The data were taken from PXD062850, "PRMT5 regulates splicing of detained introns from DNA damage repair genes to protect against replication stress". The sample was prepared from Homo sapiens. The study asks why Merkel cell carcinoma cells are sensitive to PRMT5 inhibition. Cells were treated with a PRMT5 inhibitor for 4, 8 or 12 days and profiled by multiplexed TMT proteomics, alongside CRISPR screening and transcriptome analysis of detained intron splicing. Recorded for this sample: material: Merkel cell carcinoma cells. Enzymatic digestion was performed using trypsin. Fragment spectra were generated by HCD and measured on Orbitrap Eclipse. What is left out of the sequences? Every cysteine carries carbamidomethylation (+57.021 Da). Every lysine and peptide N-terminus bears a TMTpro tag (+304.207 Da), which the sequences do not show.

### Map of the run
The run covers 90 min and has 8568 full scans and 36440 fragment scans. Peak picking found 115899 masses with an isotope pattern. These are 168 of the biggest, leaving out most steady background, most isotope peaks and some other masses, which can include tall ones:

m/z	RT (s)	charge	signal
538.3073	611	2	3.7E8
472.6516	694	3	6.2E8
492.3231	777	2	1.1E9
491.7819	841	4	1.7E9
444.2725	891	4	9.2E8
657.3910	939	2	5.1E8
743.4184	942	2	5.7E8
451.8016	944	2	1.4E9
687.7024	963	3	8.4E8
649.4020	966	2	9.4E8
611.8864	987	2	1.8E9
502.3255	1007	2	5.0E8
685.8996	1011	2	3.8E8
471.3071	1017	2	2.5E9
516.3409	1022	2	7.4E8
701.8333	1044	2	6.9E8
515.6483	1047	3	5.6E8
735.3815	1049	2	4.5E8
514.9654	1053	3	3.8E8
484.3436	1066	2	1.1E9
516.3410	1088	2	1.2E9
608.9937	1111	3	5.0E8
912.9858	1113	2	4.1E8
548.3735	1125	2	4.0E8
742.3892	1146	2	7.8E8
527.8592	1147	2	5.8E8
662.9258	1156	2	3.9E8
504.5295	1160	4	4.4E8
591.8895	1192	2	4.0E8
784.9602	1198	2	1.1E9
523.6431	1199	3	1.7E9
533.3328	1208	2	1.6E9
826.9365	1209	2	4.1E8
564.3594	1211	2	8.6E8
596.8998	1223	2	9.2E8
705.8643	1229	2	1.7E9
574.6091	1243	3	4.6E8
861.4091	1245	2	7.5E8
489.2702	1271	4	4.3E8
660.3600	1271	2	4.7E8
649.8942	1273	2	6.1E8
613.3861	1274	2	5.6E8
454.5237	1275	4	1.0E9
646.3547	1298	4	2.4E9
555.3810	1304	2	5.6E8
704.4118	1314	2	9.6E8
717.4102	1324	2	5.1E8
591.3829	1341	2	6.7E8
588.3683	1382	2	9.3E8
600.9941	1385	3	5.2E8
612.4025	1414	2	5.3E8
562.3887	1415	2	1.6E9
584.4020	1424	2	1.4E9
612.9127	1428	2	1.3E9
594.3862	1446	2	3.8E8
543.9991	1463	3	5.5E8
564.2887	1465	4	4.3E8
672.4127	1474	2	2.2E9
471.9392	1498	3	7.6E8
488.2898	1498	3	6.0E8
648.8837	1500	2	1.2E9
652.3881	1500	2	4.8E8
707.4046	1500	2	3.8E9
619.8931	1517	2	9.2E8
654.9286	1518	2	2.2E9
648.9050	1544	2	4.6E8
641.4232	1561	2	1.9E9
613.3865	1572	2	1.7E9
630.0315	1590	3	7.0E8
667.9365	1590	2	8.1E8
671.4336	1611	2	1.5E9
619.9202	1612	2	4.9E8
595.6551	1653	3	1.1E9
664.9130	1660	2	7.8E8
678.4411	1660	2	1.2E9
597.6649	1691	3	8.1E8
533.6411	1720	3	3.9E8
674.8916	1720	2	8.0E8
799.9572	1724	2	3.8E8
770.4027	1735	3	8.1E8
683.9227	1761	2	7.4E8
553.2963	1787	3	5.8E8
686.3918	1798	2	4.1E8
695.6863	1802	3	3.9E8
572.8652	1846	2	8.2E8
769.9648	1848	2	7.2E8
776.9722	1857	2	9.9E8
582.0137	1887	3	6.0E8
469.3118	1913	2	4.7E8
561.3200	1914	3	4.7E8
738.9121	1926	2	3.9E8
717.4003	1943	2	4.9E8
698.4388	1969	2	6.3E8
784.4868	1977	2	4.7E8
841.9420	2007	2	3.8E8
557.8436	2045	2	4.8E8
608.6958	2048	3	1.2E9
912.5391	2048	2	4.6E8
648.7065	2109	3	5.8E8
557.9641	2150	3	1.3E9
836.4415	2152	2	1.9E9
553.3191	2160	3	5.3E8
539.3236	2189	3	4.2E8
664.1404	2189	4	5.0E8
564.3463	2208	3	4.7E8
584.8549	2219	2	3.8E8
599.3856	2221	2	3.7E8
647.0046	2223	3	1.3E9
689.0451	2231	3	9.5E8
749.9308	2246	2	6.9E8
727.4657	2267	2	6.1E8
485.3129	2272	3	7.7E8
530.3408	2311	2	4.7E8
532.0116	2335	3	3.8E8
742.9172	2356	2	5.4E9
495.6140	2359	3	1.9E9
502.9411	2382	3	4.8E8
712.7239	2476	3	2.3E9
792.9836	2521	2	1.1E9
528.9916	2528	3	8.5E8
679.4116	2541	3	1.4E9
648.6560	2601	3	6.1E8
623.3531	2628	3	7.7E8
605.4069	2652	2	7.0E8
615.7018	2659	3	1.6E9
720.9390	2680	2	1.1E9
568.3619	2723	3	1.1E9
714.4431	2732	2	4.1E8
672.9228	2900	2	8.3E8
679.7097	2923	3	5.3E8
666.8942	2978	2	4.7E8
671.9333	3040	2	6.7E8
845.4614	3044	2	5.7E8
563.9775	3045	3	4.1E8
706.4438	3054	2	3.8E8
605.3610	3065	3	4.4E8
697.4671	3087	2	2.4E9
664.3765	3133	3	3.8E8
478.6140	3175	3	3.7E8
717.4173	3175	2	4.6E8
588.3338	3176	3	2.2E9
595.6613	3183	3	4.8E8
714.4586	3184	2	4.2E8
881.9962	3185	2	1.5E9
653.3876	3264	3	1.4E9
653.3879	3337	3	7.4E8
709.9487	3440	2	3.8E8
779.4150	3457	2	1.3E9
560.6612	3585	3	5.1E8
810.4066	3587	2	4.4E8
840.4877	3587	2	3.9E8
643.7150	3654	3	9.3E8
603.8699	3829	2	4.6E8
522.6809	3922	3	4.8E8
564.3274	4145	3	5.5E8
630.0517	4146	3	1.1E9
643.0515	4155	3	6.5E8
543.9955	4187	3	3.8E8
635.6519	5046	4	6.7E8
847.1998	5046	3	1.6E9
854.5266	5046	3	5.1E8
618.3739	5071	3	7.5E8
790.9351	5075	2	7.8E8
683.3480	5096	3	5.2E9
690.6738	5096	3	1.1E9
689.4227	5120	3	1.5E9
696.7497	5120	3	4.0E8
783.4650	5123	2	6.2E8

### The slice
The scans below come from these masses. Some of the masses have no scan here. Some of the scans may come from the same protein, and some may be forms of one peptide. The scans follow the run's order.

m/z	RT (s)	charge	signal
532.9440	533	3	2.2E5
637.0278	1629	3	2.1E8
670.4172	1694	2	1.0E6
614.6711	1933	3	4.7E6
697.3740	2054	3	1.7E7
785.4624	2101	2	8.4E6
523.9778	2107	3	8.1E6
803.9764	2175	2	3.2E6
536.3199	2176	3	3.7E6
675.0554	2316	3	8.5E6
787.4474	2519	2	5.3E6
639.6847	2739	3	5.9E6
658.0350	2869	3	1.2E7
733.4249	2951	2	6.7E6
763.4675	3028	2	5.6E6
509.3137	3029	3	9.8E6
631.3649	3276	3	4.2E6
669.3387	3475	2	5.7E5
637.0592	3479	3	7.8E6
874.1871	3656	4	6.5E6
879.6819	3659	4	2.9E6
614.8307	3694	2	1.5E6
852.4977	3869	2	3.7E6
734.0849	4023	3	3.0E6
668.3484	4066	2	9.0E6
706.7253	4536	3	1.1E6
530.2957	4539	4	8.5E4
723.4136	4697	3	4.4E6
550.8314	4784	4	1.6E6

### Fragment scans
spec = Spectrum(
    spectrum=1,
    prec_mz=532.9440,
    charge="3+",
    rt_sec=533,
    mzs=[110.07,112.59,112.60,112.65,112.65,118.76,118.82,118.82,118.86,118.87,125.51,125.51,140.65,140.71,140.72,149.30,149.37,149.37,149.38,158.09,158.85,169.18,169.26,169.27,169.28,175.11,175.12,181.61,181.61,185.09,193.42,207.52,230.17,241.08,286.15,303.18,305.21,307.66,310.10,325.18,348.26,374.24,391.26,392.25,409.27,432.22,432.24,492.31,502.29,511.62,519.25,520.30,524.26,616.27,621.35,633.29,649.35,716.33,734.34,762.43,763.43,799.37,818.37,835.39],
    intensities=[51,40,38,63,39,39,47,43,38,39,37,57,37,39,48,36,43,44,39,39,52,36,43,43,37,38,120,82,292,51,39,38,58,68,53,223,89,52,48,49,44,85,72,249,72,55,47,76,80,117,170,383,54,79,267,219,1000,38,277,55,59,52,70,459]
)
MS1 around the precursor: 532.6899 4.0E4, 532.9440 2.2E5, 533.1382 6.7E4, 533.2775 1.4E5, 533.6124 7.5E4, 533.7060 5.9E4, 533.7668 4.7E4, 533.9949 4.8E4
Ions assigned: 175.12 is y1 | 303.18 is y2 | 432.22 is y3 | 519.25 is y4 | 633.29 is y5 | 734.34 is y6 | 835.39 is y7 | 392.25 is b1 | 520.30 is b2 | 649.35 is b3 | 762.43 is b4 | 158.09 is y1-NH3 | 286.15 is y2-NH3 | 616.27 is y5-NH3 | 716.33 is y6-H2O | 502.29 is b2-H2O | 492.31 is a2 | 621.35 is a3 | 305.21 is cleaved tag
Proposed peptides:
1. SQEITTNSEQR (high)
From: Cell division control protein 6 homolog (CDC6, Q99741)

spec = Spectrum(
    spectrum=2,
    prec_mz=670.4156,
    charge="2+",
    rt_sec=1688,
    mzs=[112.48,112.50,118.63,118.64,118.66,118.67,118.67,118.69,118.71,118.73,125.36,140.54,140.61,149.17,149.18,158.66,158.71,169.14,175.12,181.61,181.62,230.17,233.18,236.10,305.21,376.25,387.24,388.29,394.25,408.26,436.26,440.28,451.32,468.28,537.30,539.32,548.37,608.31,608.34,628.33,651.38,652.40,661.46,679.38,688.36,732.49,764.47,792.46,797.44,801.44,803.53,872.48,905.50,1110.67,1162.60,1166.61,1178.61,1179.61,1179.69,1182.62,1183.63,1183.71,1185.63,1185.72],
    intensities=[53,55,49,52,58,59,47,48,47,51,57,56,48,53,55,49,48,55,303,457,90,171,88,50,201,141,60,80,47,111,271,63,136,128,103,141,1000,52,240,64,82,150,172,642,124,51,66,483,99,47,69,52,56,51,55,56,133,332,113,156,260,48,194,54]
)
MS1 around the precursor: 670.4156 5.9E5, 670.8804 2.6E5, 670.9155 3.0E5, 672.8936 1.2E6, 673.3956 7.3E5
Ions assigned: 451.32 is y1 | 548.37 is y2 | 661.46 is y3 | 732.49 is y4 | 803.53 is y5 | 436.26 is b1 | 537.30 is b2 | 608.34 is b3 | 679.38 is b4 | 792.46 is b5 | 408.26 is a1 | 651.38 is a4 | 764.47 is a5 | 305.21 is cleaved tag
Proposed peptides:
1. MTAALPK (high)
From: Neuroendocrine convertase 1 (PCSK1, P29120)

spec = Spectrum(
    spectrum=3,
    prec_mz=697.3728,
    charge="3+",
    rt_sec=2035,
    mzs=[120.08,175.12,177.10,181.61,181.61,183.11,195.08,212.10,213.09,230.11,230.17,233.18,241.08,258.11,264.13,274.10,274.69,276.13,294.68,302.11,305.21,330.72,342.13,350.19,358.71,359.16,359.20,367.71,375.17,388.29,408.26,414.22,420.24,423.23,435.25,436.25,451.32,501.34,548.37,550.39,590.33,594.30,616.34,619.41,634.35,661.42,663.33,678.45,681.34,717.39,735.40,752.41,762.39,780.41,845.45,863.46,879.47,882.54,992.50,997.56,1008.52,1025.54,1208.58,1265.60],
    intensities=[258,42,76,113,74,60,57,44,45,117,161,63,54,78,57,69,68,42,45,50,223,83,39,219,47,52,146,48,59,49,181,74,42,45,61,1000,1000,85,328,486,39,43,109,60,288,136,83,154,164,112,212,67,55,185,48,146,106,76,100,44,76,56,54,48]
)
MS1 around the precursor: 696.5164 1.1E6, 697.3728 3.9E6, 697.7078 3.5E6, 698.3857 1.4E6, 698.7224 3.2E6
Ions assigned: 451.32 is y1 | 550.39 is y2 | 678.45 is y3 | 882.54 is y5 | 997.56 is y6 | 436.25 is b1 | 634.35 is b3 | 735.40 is b4 | 863.46 is b5 | 992.50 is b6 | 1208.58 is b8 | 1265.60 is b9 | 661.42 is y3-NH3 | 616.34 is b3-H2O | 717.39 is b4-H2O | 845.45 is b5-H2O | 408.26 is a1 | 212.10 is TQ-H2O internal | 230.11 is TQ internal | 258.11 is QE internal | 274.10 is TDG internal | 276.13 is FQ internal | 359.16 is TQE internal | 120.08 is imm. F | 305.21 is cleaved tag
Proposed peptides:
1. MPTTQETDGFQVK (high)
From: SWI/SNF-related matrix-associated actin-dependent regulator of chromatin subfamily D member 2 (SMARCD2, Q92925)

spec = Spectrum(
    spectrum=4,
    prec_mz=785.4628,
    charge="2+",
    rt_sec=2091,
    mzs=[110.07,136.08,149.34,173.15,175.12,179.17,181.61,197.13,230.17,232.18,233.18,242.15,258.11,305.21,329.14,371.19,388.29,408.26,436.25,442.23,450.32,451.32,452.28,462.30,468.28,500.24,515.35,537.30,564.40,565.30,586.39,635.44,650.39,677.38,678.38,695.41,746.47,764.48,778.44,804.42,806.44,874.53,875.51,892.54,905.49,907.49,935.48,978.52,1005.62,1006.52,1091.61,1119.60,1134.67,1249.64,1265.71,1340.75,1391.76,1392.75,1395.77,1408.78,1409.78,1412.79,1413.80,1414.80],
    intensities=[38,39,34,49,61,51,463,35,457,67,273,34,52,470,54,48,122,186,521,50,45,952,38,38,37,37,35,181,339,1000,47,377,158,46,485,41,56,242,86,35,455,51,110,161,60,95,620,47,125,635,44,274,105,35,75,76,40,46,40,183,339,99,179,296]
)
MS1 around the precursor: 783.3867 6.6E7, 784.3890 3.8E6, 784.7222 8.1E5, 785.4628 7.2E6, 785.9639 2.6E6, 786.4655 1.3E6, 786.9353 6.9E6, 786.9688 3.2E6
Ions assigned: 451.32 is y1 | 564.40 is y2 | 635.44 is y3 | 764.48 is y4 | 892.54 is y5 | 1005.62 is y6 | 1134.67 is y7 | 436.25 is b1 | 565.30 is b2 | 678.38 is b3 | 806.44 is b4 | 935.48 is b5 | 1006.52 is b6 | 1119.60 is b7 | 746.47 is y4-H2O | 874.53 is y5-H2O | 875.51 is y5-NH3 | 408.26 is a1 | 537.30 is a2 | 650.39 is a3 | 778.44 is a4 | 907.49 is a5 | 978.52 is a6 | 1091.61 is a7 | 242.15 is IQ internal | 258.11 is QE internal | 329.14 is QEA internal | 371.19 is EIQ internal | 442.23 is IQEA internal | 500.24 is EIQE internal | 305.21 is cleaved tag
Proposed peptides:
1. MEIQEAIK (high)
From: SWI/SNF-related matrix-associated actin-dependent regulator of chromatin subfamily D member 2 (SMARCD2, Q92925)

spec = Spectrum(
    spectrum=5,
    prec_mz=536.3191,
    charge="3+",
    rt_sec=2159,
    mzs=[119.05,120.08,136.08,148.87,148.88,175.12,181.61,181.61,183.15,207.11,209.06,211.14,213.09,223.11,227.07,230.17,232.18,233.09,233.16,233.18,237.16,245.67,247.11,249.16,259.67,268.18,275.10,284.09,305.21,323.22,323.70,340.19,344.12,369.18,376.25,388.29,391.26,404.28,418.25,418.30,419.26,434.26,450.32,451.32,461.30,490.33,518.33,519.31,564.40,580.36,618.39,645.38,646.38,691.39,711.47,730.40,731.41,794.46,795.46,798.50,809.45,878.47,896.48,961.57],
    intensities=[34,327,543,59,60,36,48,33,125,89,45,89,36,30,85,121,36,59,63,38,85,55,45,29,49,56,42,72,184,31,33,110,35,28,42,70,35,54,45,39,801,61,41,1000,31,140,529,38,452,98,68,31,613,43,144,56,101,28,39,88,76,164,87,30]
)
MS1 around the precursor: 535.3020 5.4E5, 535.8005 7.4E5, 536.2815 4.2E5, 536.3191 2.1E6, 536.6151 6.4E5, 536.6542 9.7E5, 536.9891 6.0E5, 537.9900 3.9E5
Ions assigned: 451.32 is y1 | 564.40 is y2 | 711.47 is y3 | 798.50 is y4 | 961.57 is y5 | 419.26 is b1 | 518.33 is b2 | 646.38 is b3 | 809.45 is b4 | 896.48 is b5 | 878.47 is b5-H2O | 391.26 is a1 | 490.33 is a2 | 618.39 is a3 | 120.08 is imm. F | 136.08 is imm. Y | 305.21 is cleaved tag
Proposed peptides:
1. NVQYSFIK (high)
From: Palmitoyl-protein thioesterase ABHD10, mitochondrial (ABHD10, Q9NUJ1)

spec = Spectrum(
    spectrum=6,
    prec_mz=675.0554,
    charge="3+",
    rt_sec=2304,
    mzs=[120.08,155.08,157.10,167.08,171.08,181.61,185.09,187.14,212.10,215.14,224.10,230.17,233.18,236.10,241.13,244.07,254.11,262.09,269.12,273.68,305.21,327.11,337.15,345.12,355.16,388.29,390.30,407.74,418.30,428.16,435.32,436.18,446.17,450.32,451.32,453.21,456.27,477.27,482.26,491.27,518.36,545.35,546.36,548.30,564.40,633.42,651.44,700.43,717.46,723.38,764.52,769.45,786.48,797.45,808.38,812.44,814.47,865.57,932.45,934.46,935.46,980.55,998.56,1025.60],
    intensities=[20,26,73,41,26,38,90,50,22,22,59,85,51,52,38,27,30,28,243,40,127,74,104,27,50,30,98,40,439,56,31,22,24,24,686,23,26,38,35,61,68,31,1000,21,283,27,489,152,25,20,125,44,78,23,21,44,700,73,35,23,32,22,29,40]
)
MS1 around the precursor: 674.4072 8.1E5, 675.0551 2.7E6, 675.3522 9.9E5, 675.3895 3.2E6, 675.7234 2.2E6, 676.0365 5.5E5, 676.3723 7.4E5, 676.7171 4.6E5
Ions assigned: 451.32 is y1 | 564.40 is y2 | 651.44 is y3 | 764.52 is y4 | 865.57 is y5 | 1025.60 is y6 | 418.30 is b1 | 546.36 is b2 | 700.43 is b4 | 814.47 is b5 | 998.56 is b7 | 633.42 is y3-H2O | 548.30 is y7-NH3^2 | 797.45 is b5-NH3 | 980.55 is b7-H2O | 390.30 is a1 | 518.36 is a2 | 786.48 is a5 | 155.08 is PG internal | 157.10 is PS-CO internal | 167.08 is PS-H2O internal | 185.09 is PS internal | 187.14 is TL-CO internal | 212.10 is NP internal | 215.14 is TL internal | 244.07 is CT-H2O internal | 262.09 is CT internal | 269.12 is PGN internal | 327.11 is PSC-H2O internal | 345.12 is PSC internal | 446.17 is PSCT internal | 453.21 is PGNPS internal | 305.21 is cleaved tag
Proposed peptides:
1. IQPGNPSCTLSLK (high)
From: a variant or close relative of AP-1 complex subunit beta-1 (AP1B1, Q10567)

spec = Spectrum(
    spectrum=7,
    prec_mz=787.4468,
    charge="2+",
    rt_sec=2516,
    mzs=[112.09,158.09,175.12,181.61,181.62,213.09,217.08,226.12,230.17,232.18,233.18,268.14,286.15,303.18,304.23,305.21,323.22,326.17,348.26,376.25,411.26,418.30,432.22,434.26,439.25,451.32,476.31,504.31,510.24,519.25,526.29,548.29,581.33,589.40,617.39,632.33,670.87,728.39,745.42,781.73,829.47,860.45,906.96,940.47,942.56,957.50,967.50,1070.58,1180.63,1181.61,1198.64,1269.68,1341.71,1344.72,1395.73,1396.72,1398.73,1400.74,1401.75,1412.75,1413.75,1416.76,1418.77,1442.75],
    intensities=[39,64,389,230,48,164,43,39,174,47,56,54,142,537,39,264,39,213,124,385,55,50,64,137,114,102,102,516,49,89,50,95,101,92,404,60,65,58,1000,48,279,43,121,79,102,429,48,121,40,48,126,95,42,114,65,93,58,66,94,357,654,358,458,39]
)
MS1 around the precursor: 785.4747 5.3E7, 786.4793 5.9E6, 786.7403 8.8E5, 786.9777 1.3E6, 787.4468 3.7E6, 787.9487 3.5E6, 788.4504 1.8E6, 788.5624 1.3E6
Ions assigned: 175.12 is y1 | 303.18 is y2 | 432.22 is y3 | 519.25 is y4 | 632.33 is y5 | 745.42 is y6 | 860.45 is y7 | 957.50 is y8 | 1070.58 is y9 | 1198.64 is y10 | 376.25 is b1 | 504.31 is b2 | 617.39 is b3 | 829.47 is b5 | 942.56 is b6 | 158.09 is y1-NH3 | 286.15 is y2-NH3 | 728.39 is y6-NH3 | 940.47 is y8-NH3 | 1180.63 is y10-H2O | 1181.61 is y10-NH3 | 348.26 is a1 | 476.31 is a2 | 589.40 is a3 | 213.09 is PD internal | 217.08 is SE internal | 326.17 is LPD internal | 439.25 is LPDL internal | 526.29 is PDLLS internal | 112.09 is imm. R-NH3 | 305.21 is cleaved tag
Proposed peptides:
1. AQLPDLLSEQR (high)
From: Rab GTPase-binding effector protein 2 (RABEP2, Q9H5N1)

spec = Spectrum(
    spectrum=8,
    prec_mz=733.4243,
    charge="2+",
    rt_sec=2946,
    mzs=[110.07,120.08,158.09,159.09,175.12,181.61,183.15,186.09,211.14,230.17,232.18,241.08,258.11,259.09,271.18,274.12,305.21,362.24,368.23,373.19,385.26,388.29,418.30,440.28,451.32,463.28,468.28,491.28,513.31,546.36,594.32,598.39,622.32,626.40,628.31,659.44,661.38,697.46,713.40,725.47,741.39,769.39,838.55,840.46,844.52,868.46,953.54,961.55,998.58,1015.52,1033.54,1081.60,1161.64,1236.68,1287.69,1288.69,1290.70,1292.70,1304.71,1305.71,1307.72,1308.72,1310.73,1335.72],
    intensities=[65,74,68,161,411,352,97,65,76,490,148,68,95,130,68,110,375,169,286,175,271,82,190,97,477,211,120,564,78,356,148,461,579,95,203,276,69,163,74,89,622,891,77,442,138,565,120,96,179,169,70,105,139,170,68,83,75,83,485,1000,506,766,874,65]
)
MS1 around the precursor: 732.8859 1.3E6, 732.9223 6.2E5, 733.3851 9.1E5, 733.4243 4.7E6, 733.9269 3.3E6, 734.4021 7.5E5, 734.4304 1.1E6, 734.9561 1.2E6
Ions assigned: 451.32 is y1 | 598.39 is y2 | 697.46 is y3 | 844.52 is y4 | 362.24 is b1 | 491.28 is b2 | 622.32 is b3 | 769.39 is b4 | 868.46 is b5 | 1015.52 is b6 | 463.28 is a2 | 594.32 is a3 | 120.08 is imm. F | 305.21 is cleaved tag
Proposed peptides:
1. GEMFVFK (fairly high)
From: Matrix metalloproteinase-14 (MMP14, P50281) (or a close relative)
Another precursor seems to contribute: YCLVLQPLR (2+), giving 175.12 is y1 | 385.26 is y3 | 513.31 is y4 | 626.40 is y5 | 628.31 is b2 | 725.47 is y6 | 741.39 is b3 | 838.55 is y7 | 840.46 is b4 | 953.54 is b5 | 998.58 is y8 | 1081.60 is b6

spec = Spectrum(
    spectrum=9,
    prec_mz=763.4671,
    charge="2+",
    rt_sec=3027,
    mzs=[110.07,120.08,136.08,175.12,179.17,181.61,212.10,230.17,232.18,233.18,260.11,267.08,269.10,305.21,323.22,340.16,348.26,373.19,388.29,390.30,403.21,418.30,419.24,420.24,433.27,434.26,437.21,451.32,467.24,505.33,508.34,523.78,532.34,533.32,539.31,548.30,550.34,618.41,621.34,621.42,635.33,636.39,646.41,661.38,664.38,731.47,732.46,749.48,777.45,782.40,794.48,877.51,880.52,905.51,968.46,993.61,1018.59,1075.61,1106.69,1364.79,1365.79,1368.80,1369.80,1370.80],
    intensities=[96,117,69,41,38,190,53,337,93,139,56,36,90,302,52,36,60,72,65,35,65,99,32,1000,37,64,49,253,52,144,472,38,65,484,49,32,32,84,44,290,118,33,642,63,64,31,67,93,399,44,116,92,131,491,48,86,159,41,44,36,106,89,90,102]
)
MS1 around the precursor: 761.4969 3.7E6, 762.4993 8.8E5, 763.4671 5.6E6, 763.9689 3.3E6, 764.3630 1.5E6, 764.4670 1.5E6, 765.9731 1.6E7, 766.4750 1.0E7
Ions assigned: 451.32 is y1 | 508.34 is y2 | 621.42 is y3 | 749.48 is y4 | 880.52 is y5 | 993.61 is y6 | 1106.69 is y7 | 420.24 is b1 | 533.32 is b2 | 646.41 is b3 | 777.45 is b4 | 905.51 is b5 | 1018.59 is b6 | 1075.61 is b7 | 731.47 is y4-H2O | 732.46 is y4-NH3 | 505.33 is a2 | 618.41 is a3 | 877.51 is a5 | 260.11 is MQ internal | 373.19 is LMQ internal | 305.21 is cleaved tag
Proposed peptides:
1. DILMQIGK (high)
From: Dimethyladenosine transferase 2, mitochondrial (TFB2M, Q9H5Q4)

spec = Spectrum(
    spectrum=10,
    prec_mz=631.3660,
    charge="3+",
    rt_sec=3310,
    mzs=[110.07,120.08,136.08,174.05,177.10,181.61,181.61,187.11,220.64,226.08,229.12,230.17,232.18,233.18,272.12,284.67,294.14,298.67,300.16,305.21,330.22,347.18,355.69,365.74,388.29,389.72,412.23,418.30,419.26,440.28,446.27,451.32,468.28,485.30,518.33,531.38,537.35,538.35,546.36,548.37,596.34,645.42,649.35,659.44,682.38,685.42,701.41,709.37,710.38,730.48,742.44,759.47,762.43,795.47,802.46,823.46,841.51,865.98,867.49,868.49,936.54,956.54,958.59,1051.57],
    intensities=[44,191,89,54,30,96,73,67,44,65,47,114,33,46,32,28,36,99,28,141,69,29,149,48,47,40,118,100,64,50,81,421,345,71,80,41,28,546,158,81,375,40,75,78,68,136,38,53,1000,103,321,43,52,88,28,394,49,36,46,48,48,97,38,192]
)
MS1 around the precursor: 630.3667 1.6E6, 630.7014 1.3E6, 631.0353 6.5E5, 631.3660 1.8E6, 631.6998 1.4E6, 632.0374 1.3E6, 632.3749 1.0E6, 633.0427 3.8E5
Ions assigned: 451.32 is y1 | 538.35 is y2 | 685.42 is y3 | 742.44 is y4 | 841.51 is y5 | 956.54 is y6 | 468.28 is b1 | 596.34 is b2 | 710.38 is b3 | 823.46 is b4 | 936.54 is b5 | 1051.57 is b6 | 440.28 is a1 | 682.38 is a3 | 795.47 is a4 | 229.12 is ID internal | 272.12 is DVG internal | 120.08 is imm. F | 136.08 is imm. Y | 305.21 is cleaved tag
Proposed peptides:
1. YQNLIDVGFSK (high)
From: Cell division cycle protein 23 homolog (CDC23, Q9UJX2)

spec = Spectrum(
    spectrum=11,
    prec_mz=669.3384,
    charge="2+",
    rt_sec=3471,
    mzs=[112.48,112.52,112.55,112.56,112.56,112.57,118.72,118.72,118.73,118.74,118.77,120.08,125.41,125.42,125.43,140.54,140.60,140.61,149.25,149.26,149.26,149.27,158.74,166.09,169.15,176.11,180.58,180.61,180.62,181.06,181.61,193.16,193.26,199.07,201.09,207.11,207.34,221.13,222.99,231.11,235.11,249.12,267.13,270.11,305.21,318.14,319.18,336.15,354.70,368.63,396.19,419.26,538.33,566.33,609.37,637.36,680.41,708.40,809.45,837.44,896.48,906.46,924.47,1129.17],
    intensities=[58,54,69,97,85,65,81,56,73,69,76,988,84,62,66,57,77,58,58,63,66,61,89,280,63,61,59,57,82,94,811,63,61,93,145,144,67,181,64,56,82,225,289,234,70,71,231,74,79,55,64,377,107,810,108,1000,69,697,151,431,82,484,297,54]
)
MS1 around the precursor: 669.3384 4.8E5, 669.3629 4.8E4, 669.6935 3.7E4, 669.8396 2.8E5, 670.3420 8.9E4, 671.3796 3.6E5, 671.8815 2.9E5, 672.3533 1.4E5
Ions assigned: 166.09 is y1 | 267.13 is y2 | 419.26 is b1 | 566.33 is b2 | 637.36 is b3 | 708.40 is b4 | 837.44 is b5 | 924.47 is b6 | 249.12 is y2-H2O | 396.19 is y3-H2O | 906.46 is b6-H2O | 538.33 is a2 | 609.37 is a3 | 680.41 is a4 | 809.45 is a5 | 896.48 is a6 | 201.09 is AE internal | 207.11 is SF-CO internal | 235.11 is SF internal | 318.14 is SFT-H2O internal | 336.15 is SFT internal | 120.08 is imm. F | 305.21 is cleaved tag
Proposed peptides:
1. NFAAESFTF (high)
From: Small subunit processome component 20 homolog (UTP20, O75691)

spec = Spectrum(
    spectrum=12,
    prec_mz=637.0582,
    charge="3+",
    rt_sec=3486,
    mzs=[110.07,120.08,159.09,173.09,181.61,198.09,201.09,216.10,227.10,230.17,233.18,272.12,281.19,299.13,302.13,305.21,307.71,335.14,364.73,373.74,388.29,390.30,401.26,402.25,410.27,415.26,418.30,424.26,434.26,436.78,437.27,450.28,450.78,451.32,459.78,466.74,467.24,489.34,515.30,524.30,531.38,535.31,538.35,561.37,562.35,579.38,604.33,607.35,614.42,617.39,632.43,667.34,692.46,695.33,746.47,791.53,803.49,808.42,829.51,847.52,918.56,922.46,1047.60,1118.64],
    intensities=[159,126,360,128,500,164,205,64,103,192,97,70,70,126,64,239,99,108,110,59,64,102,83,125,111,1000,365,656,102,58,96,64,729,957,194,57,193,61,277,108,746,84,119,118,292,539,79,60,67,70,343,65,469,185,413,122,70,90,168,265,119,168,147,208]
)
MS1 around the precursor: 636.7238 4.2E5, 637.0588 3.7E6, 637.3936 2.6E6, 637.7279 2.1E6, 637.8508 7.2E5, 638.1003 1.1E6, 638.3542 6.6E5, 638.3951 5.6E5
Ions assigned: 451.32 is y1 | 579.38 is y2 | 692.46 is y3 | 791.53 is y4 | 418.30 is b1 | 531.38 is b2 | 632.43 is b3 | 746.47 is b4 | 847.52 is b5 | 918.56 is b6 | 1047.60 is b7 | 1118.64 is b8 | 561.37 is y2-H2O | 562.35 is y2-NH3 | 614.42 is b3-H2O | 829.51 is b5-H2O | 390.30 is a1 | 272.12 is AEA internal | 302.13 is TAE internal | 305.21 is cleaved tag
Proposed peptides:
1. LITNTAEAVLQK (high)
From: ATPase family AAA domain-containing protein 2 (ATAD2, Q6PL18)

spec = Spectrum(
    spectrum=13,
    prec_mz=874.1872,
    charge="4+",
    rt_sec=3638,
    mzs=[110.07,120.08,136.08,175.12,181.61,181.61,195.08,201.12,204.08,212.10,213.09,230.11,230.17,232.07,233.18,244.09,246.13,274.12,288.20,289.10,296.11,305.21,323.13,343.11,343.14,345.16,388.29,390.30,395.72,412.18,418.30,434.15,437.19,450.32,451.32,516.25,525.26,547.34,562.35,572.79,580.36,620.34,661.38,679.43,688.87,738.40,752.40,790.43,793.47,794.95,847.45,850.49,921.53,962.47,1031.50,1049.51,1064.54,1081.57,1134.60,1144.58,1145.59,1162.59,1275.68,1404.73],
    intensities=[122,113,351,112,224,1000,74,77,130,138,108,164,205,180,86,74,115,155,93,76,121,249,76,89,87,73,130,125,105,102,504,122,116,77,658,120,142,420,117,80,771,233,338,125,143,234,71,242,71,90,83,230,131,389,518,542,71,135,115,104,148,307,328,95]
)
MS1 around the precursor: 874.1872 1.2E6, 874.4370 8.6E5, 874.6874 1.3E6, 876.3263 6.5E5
Ions assigned: 451.32 is y1 | 580.36 is y2 | 679.43 is y3 | 793.47 is y4 | 850.49 is y5 | 921.53 is y6 | 1081.57 is y7 | 418.30 is b1 | 547.34 is b2 | 661.38 is b3 | 790.43 is b4 | 847.45 is b5 | 962.47 is b6 | 1049.51 is b7 | 1162.59 is b8 | 1275.68 is b9 | 562.35 is y2-H2O | 1064.54 is y7-NH3 | 1031.50 is b7-H2O | 1144.58 is b8-H2O | 390.30 is a1 | 1134.60 is a8 | 201.12 is SL internal | 204.08 is AC-CO internal | 212.10 is QT-H2O internal | 230.11 is QT internal | 232.07 is AC internal | 244.09 is EN internal | 246.13 is CL-CO internal | 274.12 is CL internal | 289.10 is CAG internal | 345.16 is ACL internal | 434.15 is CLC internal | 437.19 is LCY internal | 136.08 is imm. Y | 305.21 is cleaved tag
Proposed peptides:
1. LENEGDSLLQTQACLCYICAGNVEK (high)
From: Protein transport protein Sec31A (SEC31A, O94979)

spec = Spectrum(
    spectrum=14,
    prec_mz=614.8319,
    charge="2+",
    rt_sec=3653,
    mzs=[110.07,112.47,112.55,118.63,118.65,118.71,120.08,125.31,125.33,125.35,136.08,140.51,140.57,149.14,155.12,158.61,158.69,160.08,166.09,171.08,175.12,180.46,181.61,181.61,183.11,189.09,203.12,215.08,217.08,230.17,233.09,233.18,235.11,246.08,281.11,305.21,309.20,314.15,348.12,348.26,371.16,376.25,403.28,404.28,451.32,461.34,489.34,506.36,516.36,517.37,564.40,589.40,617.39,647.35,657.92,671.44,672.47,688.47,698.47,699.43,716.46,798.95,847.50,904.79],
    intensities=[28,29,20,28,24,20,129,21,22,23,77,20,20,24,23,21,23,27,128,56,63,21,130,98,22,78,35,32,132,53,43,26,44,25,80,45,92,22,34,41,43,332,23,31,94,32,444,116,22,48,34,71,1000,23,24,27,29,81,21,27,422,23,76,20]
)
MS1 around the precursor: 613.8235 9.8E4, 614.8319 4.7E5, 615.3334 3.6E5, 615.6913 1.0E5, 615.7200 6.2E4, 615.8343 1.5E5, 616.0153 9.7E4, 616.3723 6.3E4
Ions assigned: 166.09 is y1 | 281.11 is y2 | 376.25 is b1 | 489.34 is b2 | 617.39 is b3 | 716.46 is b4 | 847.50 is b5 | 699.43 is b4-NH3 | 348.26 is a1 | 461.34 is a2 | 589.40 is a3 | 688.47 is a4 | 189.09 is TD-CO internal | 215.08 is MT-H2O internal | 217.08 is TD internal | 233.09 is MT internal | 348.12 is MTD internal | 120.08 is imm. F | 305.21 is cleaved tag
Proposed peptides:
1. ALQVMTDF (high)
From: AP-1 complex subunit beta-1 (AP1B1, Q10567)

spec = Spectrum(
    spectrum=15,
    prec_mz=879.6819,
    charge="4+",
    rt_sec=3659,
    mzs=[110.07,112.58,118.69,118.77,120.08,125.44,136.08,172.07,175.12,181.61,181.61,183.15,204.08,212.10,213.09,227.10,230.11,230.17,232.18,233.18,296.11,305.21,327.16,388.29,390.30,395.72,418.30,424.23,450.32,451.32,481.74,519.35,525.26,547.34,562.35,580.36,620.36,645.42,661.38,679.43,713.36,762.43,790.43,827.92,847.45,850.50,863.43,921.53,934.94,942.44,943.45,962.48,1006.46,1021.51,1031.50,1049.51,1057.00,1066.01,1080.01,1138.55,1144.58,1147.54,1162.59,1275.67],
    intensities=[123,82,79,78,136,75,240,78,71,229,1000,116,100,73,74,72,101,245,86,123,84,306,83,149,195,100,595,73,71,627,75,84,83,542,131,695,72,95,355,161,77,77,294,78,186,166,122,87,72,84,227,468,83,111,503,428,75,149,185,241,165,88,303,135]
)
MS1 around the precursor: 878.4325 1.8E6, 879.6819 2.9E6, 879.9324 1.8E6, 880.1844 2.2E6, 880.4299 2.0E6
Ions assigned: nothing assigned
Proposed peptides: none found

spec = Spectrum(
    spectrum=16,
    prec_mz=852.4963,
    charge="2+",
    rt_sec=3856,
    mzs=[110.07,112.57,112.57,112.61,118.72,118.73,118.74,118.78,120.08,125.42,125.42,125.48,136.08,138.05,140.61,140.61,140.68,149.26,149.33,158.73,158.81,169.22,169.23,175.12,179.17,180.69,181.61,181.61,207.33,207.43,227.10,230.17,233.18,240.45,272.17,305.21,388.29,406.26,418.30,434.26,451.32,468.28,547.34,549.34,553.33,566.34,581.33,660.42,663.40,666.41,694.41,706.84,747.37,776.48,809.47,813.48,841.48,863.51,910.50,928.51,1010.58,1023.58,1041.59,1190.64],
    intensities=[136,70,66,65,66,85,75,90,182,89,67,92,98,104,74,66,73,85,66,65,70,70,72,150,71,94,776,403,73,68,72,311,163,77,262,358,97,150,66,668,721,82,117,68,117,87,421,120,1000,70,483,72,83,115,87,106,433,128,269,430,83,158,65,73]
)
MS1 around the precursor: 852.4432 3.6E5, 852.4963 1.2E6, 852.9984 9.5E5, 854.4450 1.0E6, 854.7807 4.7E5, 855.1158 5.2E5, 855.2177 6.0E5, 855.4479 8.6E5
Ions assigned: 451.32 is y1 | 566.34 is y2 | 663.40 is y3 | 776.48 is y4 | 863.51 is y5 | 1010.58 is y6 | 434.26 is b1 | 581.33 is b2 | 694.41 is b3 | 841.48 is b4 | 928.51 is b5 | 1041.59 is b6 | 910.50 is b5-H2O | 1023.58 is b6-H2O | 406.26 is a1 | 553.33 is a2 | 666.41 is a3 | 813.48 is a4 | 120.08 is imm. F | 305.21 is cleaved tag
Proposed peptides:
1. EFLFSLPDK (high)
From: ATPase family AAA domain-containing protein 2 (ATAD2, Q6PL18)

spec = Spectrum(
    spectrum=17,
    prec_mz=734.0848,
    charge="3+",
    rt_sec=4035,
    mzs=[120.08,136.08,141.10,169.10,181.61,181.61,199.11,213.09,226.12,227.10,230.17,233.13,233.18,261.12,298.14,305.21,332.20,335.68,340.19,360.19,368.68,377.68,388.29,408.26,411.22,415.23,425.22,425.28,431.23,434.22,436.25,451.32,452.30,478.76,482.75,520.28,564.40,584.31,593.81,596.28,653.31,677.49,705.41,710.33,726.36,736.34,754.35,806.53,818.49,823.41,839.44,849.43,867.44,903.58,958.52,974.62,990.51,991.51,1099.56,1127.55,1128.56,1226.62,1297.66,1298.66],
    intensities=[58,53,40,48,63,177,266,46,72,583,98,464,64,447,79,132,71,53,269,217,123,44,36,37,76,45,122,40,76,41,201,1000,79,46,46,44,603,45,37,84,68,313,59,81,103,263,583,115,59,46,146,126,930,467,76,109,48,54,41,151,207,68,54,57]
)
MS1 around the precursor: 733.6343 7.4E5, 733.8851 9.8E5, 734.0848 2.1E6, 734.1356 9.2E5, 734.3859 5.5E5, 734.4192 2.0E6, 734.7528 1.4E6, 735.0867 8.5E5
Ions assigned: 451.32 is y1 | 564.40 is y2 | 677.49 is y3 | 806.53 is y4 | 903.58 is y5 | 452.30 is y5^2 | 974.62 is y6 | 436.25 is b1 | 596.28 is b2 | 653.31 is b3 | 754.35 is b4 | 867.44 is b5 | 1127.55 is b7 | 1226.62 is b8 | 1297.66 is b9 | 736.34 is b4-H2O | 849.43 is b5-H2O | 408.26 is a1 | 726.36 is a4 | 839.44 is a5 | 1099.56 is a7 | 141.10 is AP-CO internal | 169.10 is AP internal | 199.11 is PE-CO internal | 227.10 is PE internal | 233.13 is PY-CO internal | 261.12 is PY internal | 298.14 is APE internal | 340.19 is PEL internal | 360.19 is PYV internal | 411.22 is APEL internal | 431.23 is PYVA internal | 136.08 is imm. Y | 305.21 is cleaved tag | 1128.56 is b7 13C | 1298.66 is b9 13C
Proposed peptides:
1. MCGTLPYVAPELLK (high)
From: Serine/threonine-protein kinase Chk1 (CHEK1, O14757)

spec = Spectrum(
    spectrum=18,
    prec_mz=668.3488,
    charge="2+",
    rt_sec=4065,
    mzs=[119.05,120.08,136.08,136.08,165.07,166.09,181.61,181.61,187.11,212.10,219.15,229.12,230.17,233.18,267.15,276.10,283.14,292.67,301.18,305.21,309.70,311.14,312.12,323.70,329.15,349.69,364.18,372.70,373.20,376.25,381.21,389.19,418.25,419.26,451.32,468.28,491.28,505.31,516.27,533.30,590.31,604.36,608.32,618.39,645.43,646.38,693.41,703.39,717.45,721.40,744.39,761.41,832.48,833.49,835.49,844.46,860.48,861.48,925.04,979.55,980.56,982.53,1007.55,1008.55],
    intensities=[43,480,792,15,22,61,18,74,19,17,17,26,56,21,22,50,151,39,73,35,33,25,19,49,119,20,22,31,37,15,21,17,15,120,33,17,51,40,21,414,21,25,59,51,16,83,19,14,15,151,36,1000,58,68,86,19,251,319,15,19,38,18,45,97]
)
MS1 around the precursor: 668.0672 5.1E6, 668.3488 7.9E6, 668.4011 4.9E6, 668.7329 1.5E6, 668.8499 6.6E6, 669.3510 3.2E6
Ions assigned: 166.09 is y1 | 329.15 is y2 | 419.26 is b1 | 533.30 is b2 | 646.38 is b3 | 761.41 is b4 | 860.48 is b5 | 1007.55 is b6 | 311.14 is y2-H2O | 516.27 is b2-NH3 | 744.39 is b4-NH3 | 505.31 is a2 | 618.39 is a3 | 832.48 is a5 | 979.55 is a6 | 229.12 is ID internal | 120.08 is imm. F | 136.08 is imm. Y | 305.21 is cleaved tag
Proposed peptides:
1. NNIDVFYF (high)
From: AP-1 complex subunit beta-1 (AP1B1, Q10567) (or a close relative)

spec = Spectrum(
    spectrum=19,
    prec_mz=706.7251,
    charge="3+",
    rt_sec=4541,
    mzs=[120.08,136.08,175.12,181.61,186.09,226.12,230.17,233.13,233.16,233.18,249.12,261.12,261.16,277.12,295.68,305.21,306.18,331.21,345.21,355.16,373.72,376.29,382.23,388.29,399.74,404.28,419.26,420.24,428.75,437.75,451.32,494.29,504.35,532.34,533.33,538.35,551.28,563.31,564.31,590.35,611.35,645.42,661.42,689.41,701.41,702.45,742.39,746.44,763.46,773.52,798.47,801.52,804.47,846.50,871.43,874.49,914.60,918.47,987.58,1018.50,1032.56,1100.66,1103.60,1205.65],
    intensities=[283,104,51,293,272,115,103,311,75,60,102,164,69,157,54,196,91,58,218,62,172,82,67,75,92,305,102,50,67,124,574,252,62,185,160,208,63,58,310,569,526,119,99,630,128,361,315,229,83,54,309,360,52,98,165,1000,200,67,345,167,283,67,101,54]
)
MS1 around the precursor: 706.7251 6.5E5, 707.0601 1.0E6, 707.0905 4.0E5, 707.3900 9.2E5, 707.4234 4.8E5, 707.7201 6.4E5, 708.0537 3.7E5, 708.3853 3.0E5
Ions assigned: 451.32 is y1 | 611.35 is y2 | 306.18 is y2^2 | 742.39 is y3 | 871.43 is y4 | 1018.50 is y5 | 404.28 is b1 | 533.33 is b2 | 590.35 is b3 | 689.41 is b4 | 746.44 is b5 | 874.49 is b6 | 987.58 is b7 | 1100.66 is b8 | 376.29 is a1 | 661.42 is a4 | 846.50 is a6 | 186.09 is GQ internal | 233.16 is LF-CO internal | 249.12 is FE-CO internal | 261.16 is LF internal | 277.12 is FE internal | 120.08 is imm. F | 305.21 is cleaved tag
Proposed peptides:
1. VEGVGQLLFEMCK (high)
From: Small subunit processome component 20 homolog (UTP20, O75691)

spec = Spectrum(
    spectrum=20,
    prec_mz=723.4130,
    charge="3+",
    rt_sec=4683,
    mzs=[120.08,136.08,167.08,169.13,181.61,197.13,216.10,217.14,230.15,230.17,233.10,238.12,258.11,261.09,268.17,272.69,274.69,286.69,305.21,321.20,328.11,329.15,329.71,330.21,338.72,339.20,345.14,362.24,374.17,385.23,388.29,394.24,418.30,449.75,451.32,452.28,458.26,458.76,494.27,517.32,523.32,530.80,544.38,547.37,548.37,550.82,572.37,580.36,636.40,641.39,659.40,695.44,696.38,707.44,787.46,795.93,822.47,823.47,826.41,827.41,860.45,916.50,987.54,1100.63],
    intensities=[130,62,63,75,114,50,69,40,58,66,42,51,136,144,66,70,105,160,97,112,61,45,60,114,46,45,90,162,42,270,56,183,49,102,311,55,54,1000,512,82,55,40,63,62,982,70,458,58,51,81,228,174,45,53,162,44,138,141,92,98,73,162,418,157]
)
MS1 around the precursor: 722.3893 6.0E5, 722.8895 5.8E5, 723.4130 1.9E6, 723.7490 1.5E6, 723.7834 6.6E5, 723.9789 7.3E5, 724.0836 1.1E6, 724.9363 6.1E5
Ions assigned: 451.32 is y1 | 548.37 is y2 | 274.69 is y2^2 | 695.44 is y3 | 362.24 is b1 | 572.37 is b3 | 659.40 is b4 | 787.46 is b5 | 916.50 is b6 | 987.54 is b7 | 1100.63 is b8 | 641.39 is b4-H2O | 544.38 is a3 | 216.10 is SQ internal | 233.10 is ME-CO internal | 258.11 is QE internal | 261.09 is ME internal | 329.15 is QEA internal | 345.14 is SQE internal | 374.17 is LME internal | 120.08 is imm. F | 305.21 is cleaved tag
Proposed peptides:
1. GPLSQEALMELFPK (high)
From: Small subunit processome component 20 homolog (UTP20, O75691)

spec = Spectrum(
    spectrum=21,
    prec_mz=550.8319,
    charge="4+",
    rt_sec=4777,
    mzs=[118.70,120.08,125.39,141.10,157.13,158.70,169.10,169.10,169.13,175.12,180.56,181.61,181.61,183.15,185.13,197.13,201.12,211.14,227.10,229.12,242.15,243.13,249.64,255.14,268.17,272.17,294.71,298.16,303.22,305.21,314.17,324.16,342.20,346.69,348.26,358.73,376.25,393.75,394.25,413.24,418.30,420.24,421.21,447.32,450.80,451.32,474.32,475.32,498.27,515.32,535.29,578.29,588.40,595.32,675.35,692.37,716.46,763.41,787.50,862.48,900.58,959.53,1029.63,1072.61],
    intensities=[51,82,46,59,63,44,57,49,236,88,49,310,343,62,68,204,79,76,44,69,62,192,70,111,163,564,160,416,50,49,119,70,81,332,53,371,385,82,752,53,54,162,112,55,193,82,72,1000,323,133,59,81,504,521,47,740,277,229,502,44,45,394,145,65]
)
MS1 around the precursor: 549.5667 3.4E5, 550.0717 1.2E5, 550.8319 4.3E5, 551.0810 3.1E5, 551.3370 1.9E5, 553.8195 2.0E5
Ions assigned: 175.12 is y1 | 272.17 is y2 | 498.27 is y4 | 249.64 is y4^2 | 595.32 is y5 | 298.16 is y5^2 | 692.37 is y6 | 346.69 is y6^2 | 763.41 is y7 | 862.48 is y8 | 959.53 is y9 | 1072.61 is y10 | 376.25 is b1 | 475.32 is b2 | 588.40 is b3 | 716.46 is b4 | 787.50 is b5 | 900.58 is b6 | 1029.63 is b7 | 255.14 is y2-NH3 | 578.29 is y5-NH3 | 675.35 is y6-NH3 | 348.26 is a1 | 447.32 is a2 | 141.10 is AP-CO internal | 157.13 is AL-CO internal | 169.10 is AP internal | 169.13 is PV-CO internal | 183.15 is LP-CO internal | 185.13 is AL internal | 197.13 is PV internal | 201.12 is EV-CO internal | 211.14 is LP internal | 227.10 is PE internal | 229.12 is EV internal | 242.15 is LQ internal | 243.13 is LE internal | 268.17 is PVA internal | 314.17 is ALE internal | 324.16 is PPE internal | 342.20 is LEV internal | 413.24 is ALEV internal | 421.21 is PPPE internal | 305.21 is cleaved tag
Proposed peptides:
1. AVLQALEVLPVAPPPEPR (high)
From: ATPase family AAA domain-containing protein 2 (ATAD2, Q6PL18)

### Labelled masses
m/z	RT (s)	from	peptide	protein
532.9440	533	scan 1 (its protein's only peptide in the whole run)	SQEITTNSEQR	CDC6 (rests on one peptide)
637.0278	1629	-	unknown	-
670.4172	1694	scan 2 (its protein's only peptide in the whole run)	MTAALPK	PCSK1 (rests on one peptide)
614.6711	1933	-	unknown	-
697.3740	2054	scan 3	MPTTQETDGFQVK	SMARCD2
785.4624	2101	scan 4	MEIQEAIK	SMARCD2
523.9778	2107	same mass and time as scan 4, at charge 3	MEIQEAIK	SMARCD2
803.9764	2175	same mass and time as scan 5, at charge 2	NVQYSFIK	ABHD10
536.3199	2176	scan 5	NVQYSFIK	ABHD10
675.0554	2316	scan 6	IQPGNPSCTLSLK	a variant or close relative of AP1B1
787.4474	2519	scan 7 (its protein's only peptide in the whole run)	AQLPDLLSEQR	RABEP2 (rests on one peptide)
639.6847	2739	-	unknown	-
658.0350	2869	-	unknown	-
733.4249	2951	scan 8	GEMFVFK	MMP14 (or a close relative)
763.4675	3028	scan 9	DILMQIGK	TFB2M
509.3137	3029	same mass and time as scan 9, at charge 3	DILMQIGK	TFB2M
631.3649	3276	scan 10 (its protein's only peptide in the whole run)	YQNLIDVGFSK	CDC23 (rests on one peptide)
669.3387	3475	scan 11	NFAAESFTF	UTP20
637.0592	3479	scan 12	LITNTAEAVLQK	ATAD2
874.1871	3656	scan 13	LENEGDSLLQTQACLCYICAGNVEK	SEC31A
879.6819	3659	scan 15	unknown	-
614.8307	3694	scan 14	ALQVMTDF	AP1B1
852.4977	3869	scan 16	EFLFSLPDK	ATAD2
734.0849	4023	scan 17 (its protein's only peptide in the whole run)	MCGTLPYVAPELLK	CHEK1 (rests on one peptide)
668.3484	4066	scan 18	NNIDVFYF	AP1B1 (or a close relative)
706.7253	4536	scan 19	VEGVGQLLFEMCK	UTP20
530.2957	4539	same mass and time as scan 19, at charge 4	VEGVGQLLFEMCK	UTP20
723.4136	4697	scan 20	GPLSQEALMELFPK	UTP20
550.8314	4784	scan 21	AVLQALEVLPVAPPPEPR	ATAD2

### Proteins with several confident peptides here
- Scans 3 and 4: 2 peptides of SWI/SNF-related matrix-associated actin-dependent regulator of chromatin subfamily D member 2 (SMARCD2, Q92925). These scans cover residues 178-185 and 277-289 of its 531 residues.
- Scans 6, 14 and 18: 3 peptides of AP-1 complex subunit beta-1 (AP1B1, Q10567) or of its close relatives.
- Scans 11, 19 and 20: 3 peptides of Small subunit processome component 20 homolog (UTP20, O75691). These scans cover residues 187-195, 221-233 and 620-633 of its 2785 residues.
- Scans 12, 16 and 21: 3 peptides of ATPase family AAA domain-containing protein 2 (ATAD2, Q6PL18). These scans cover residues 176-187, 593-601 and 951-968 of its 1390 residues.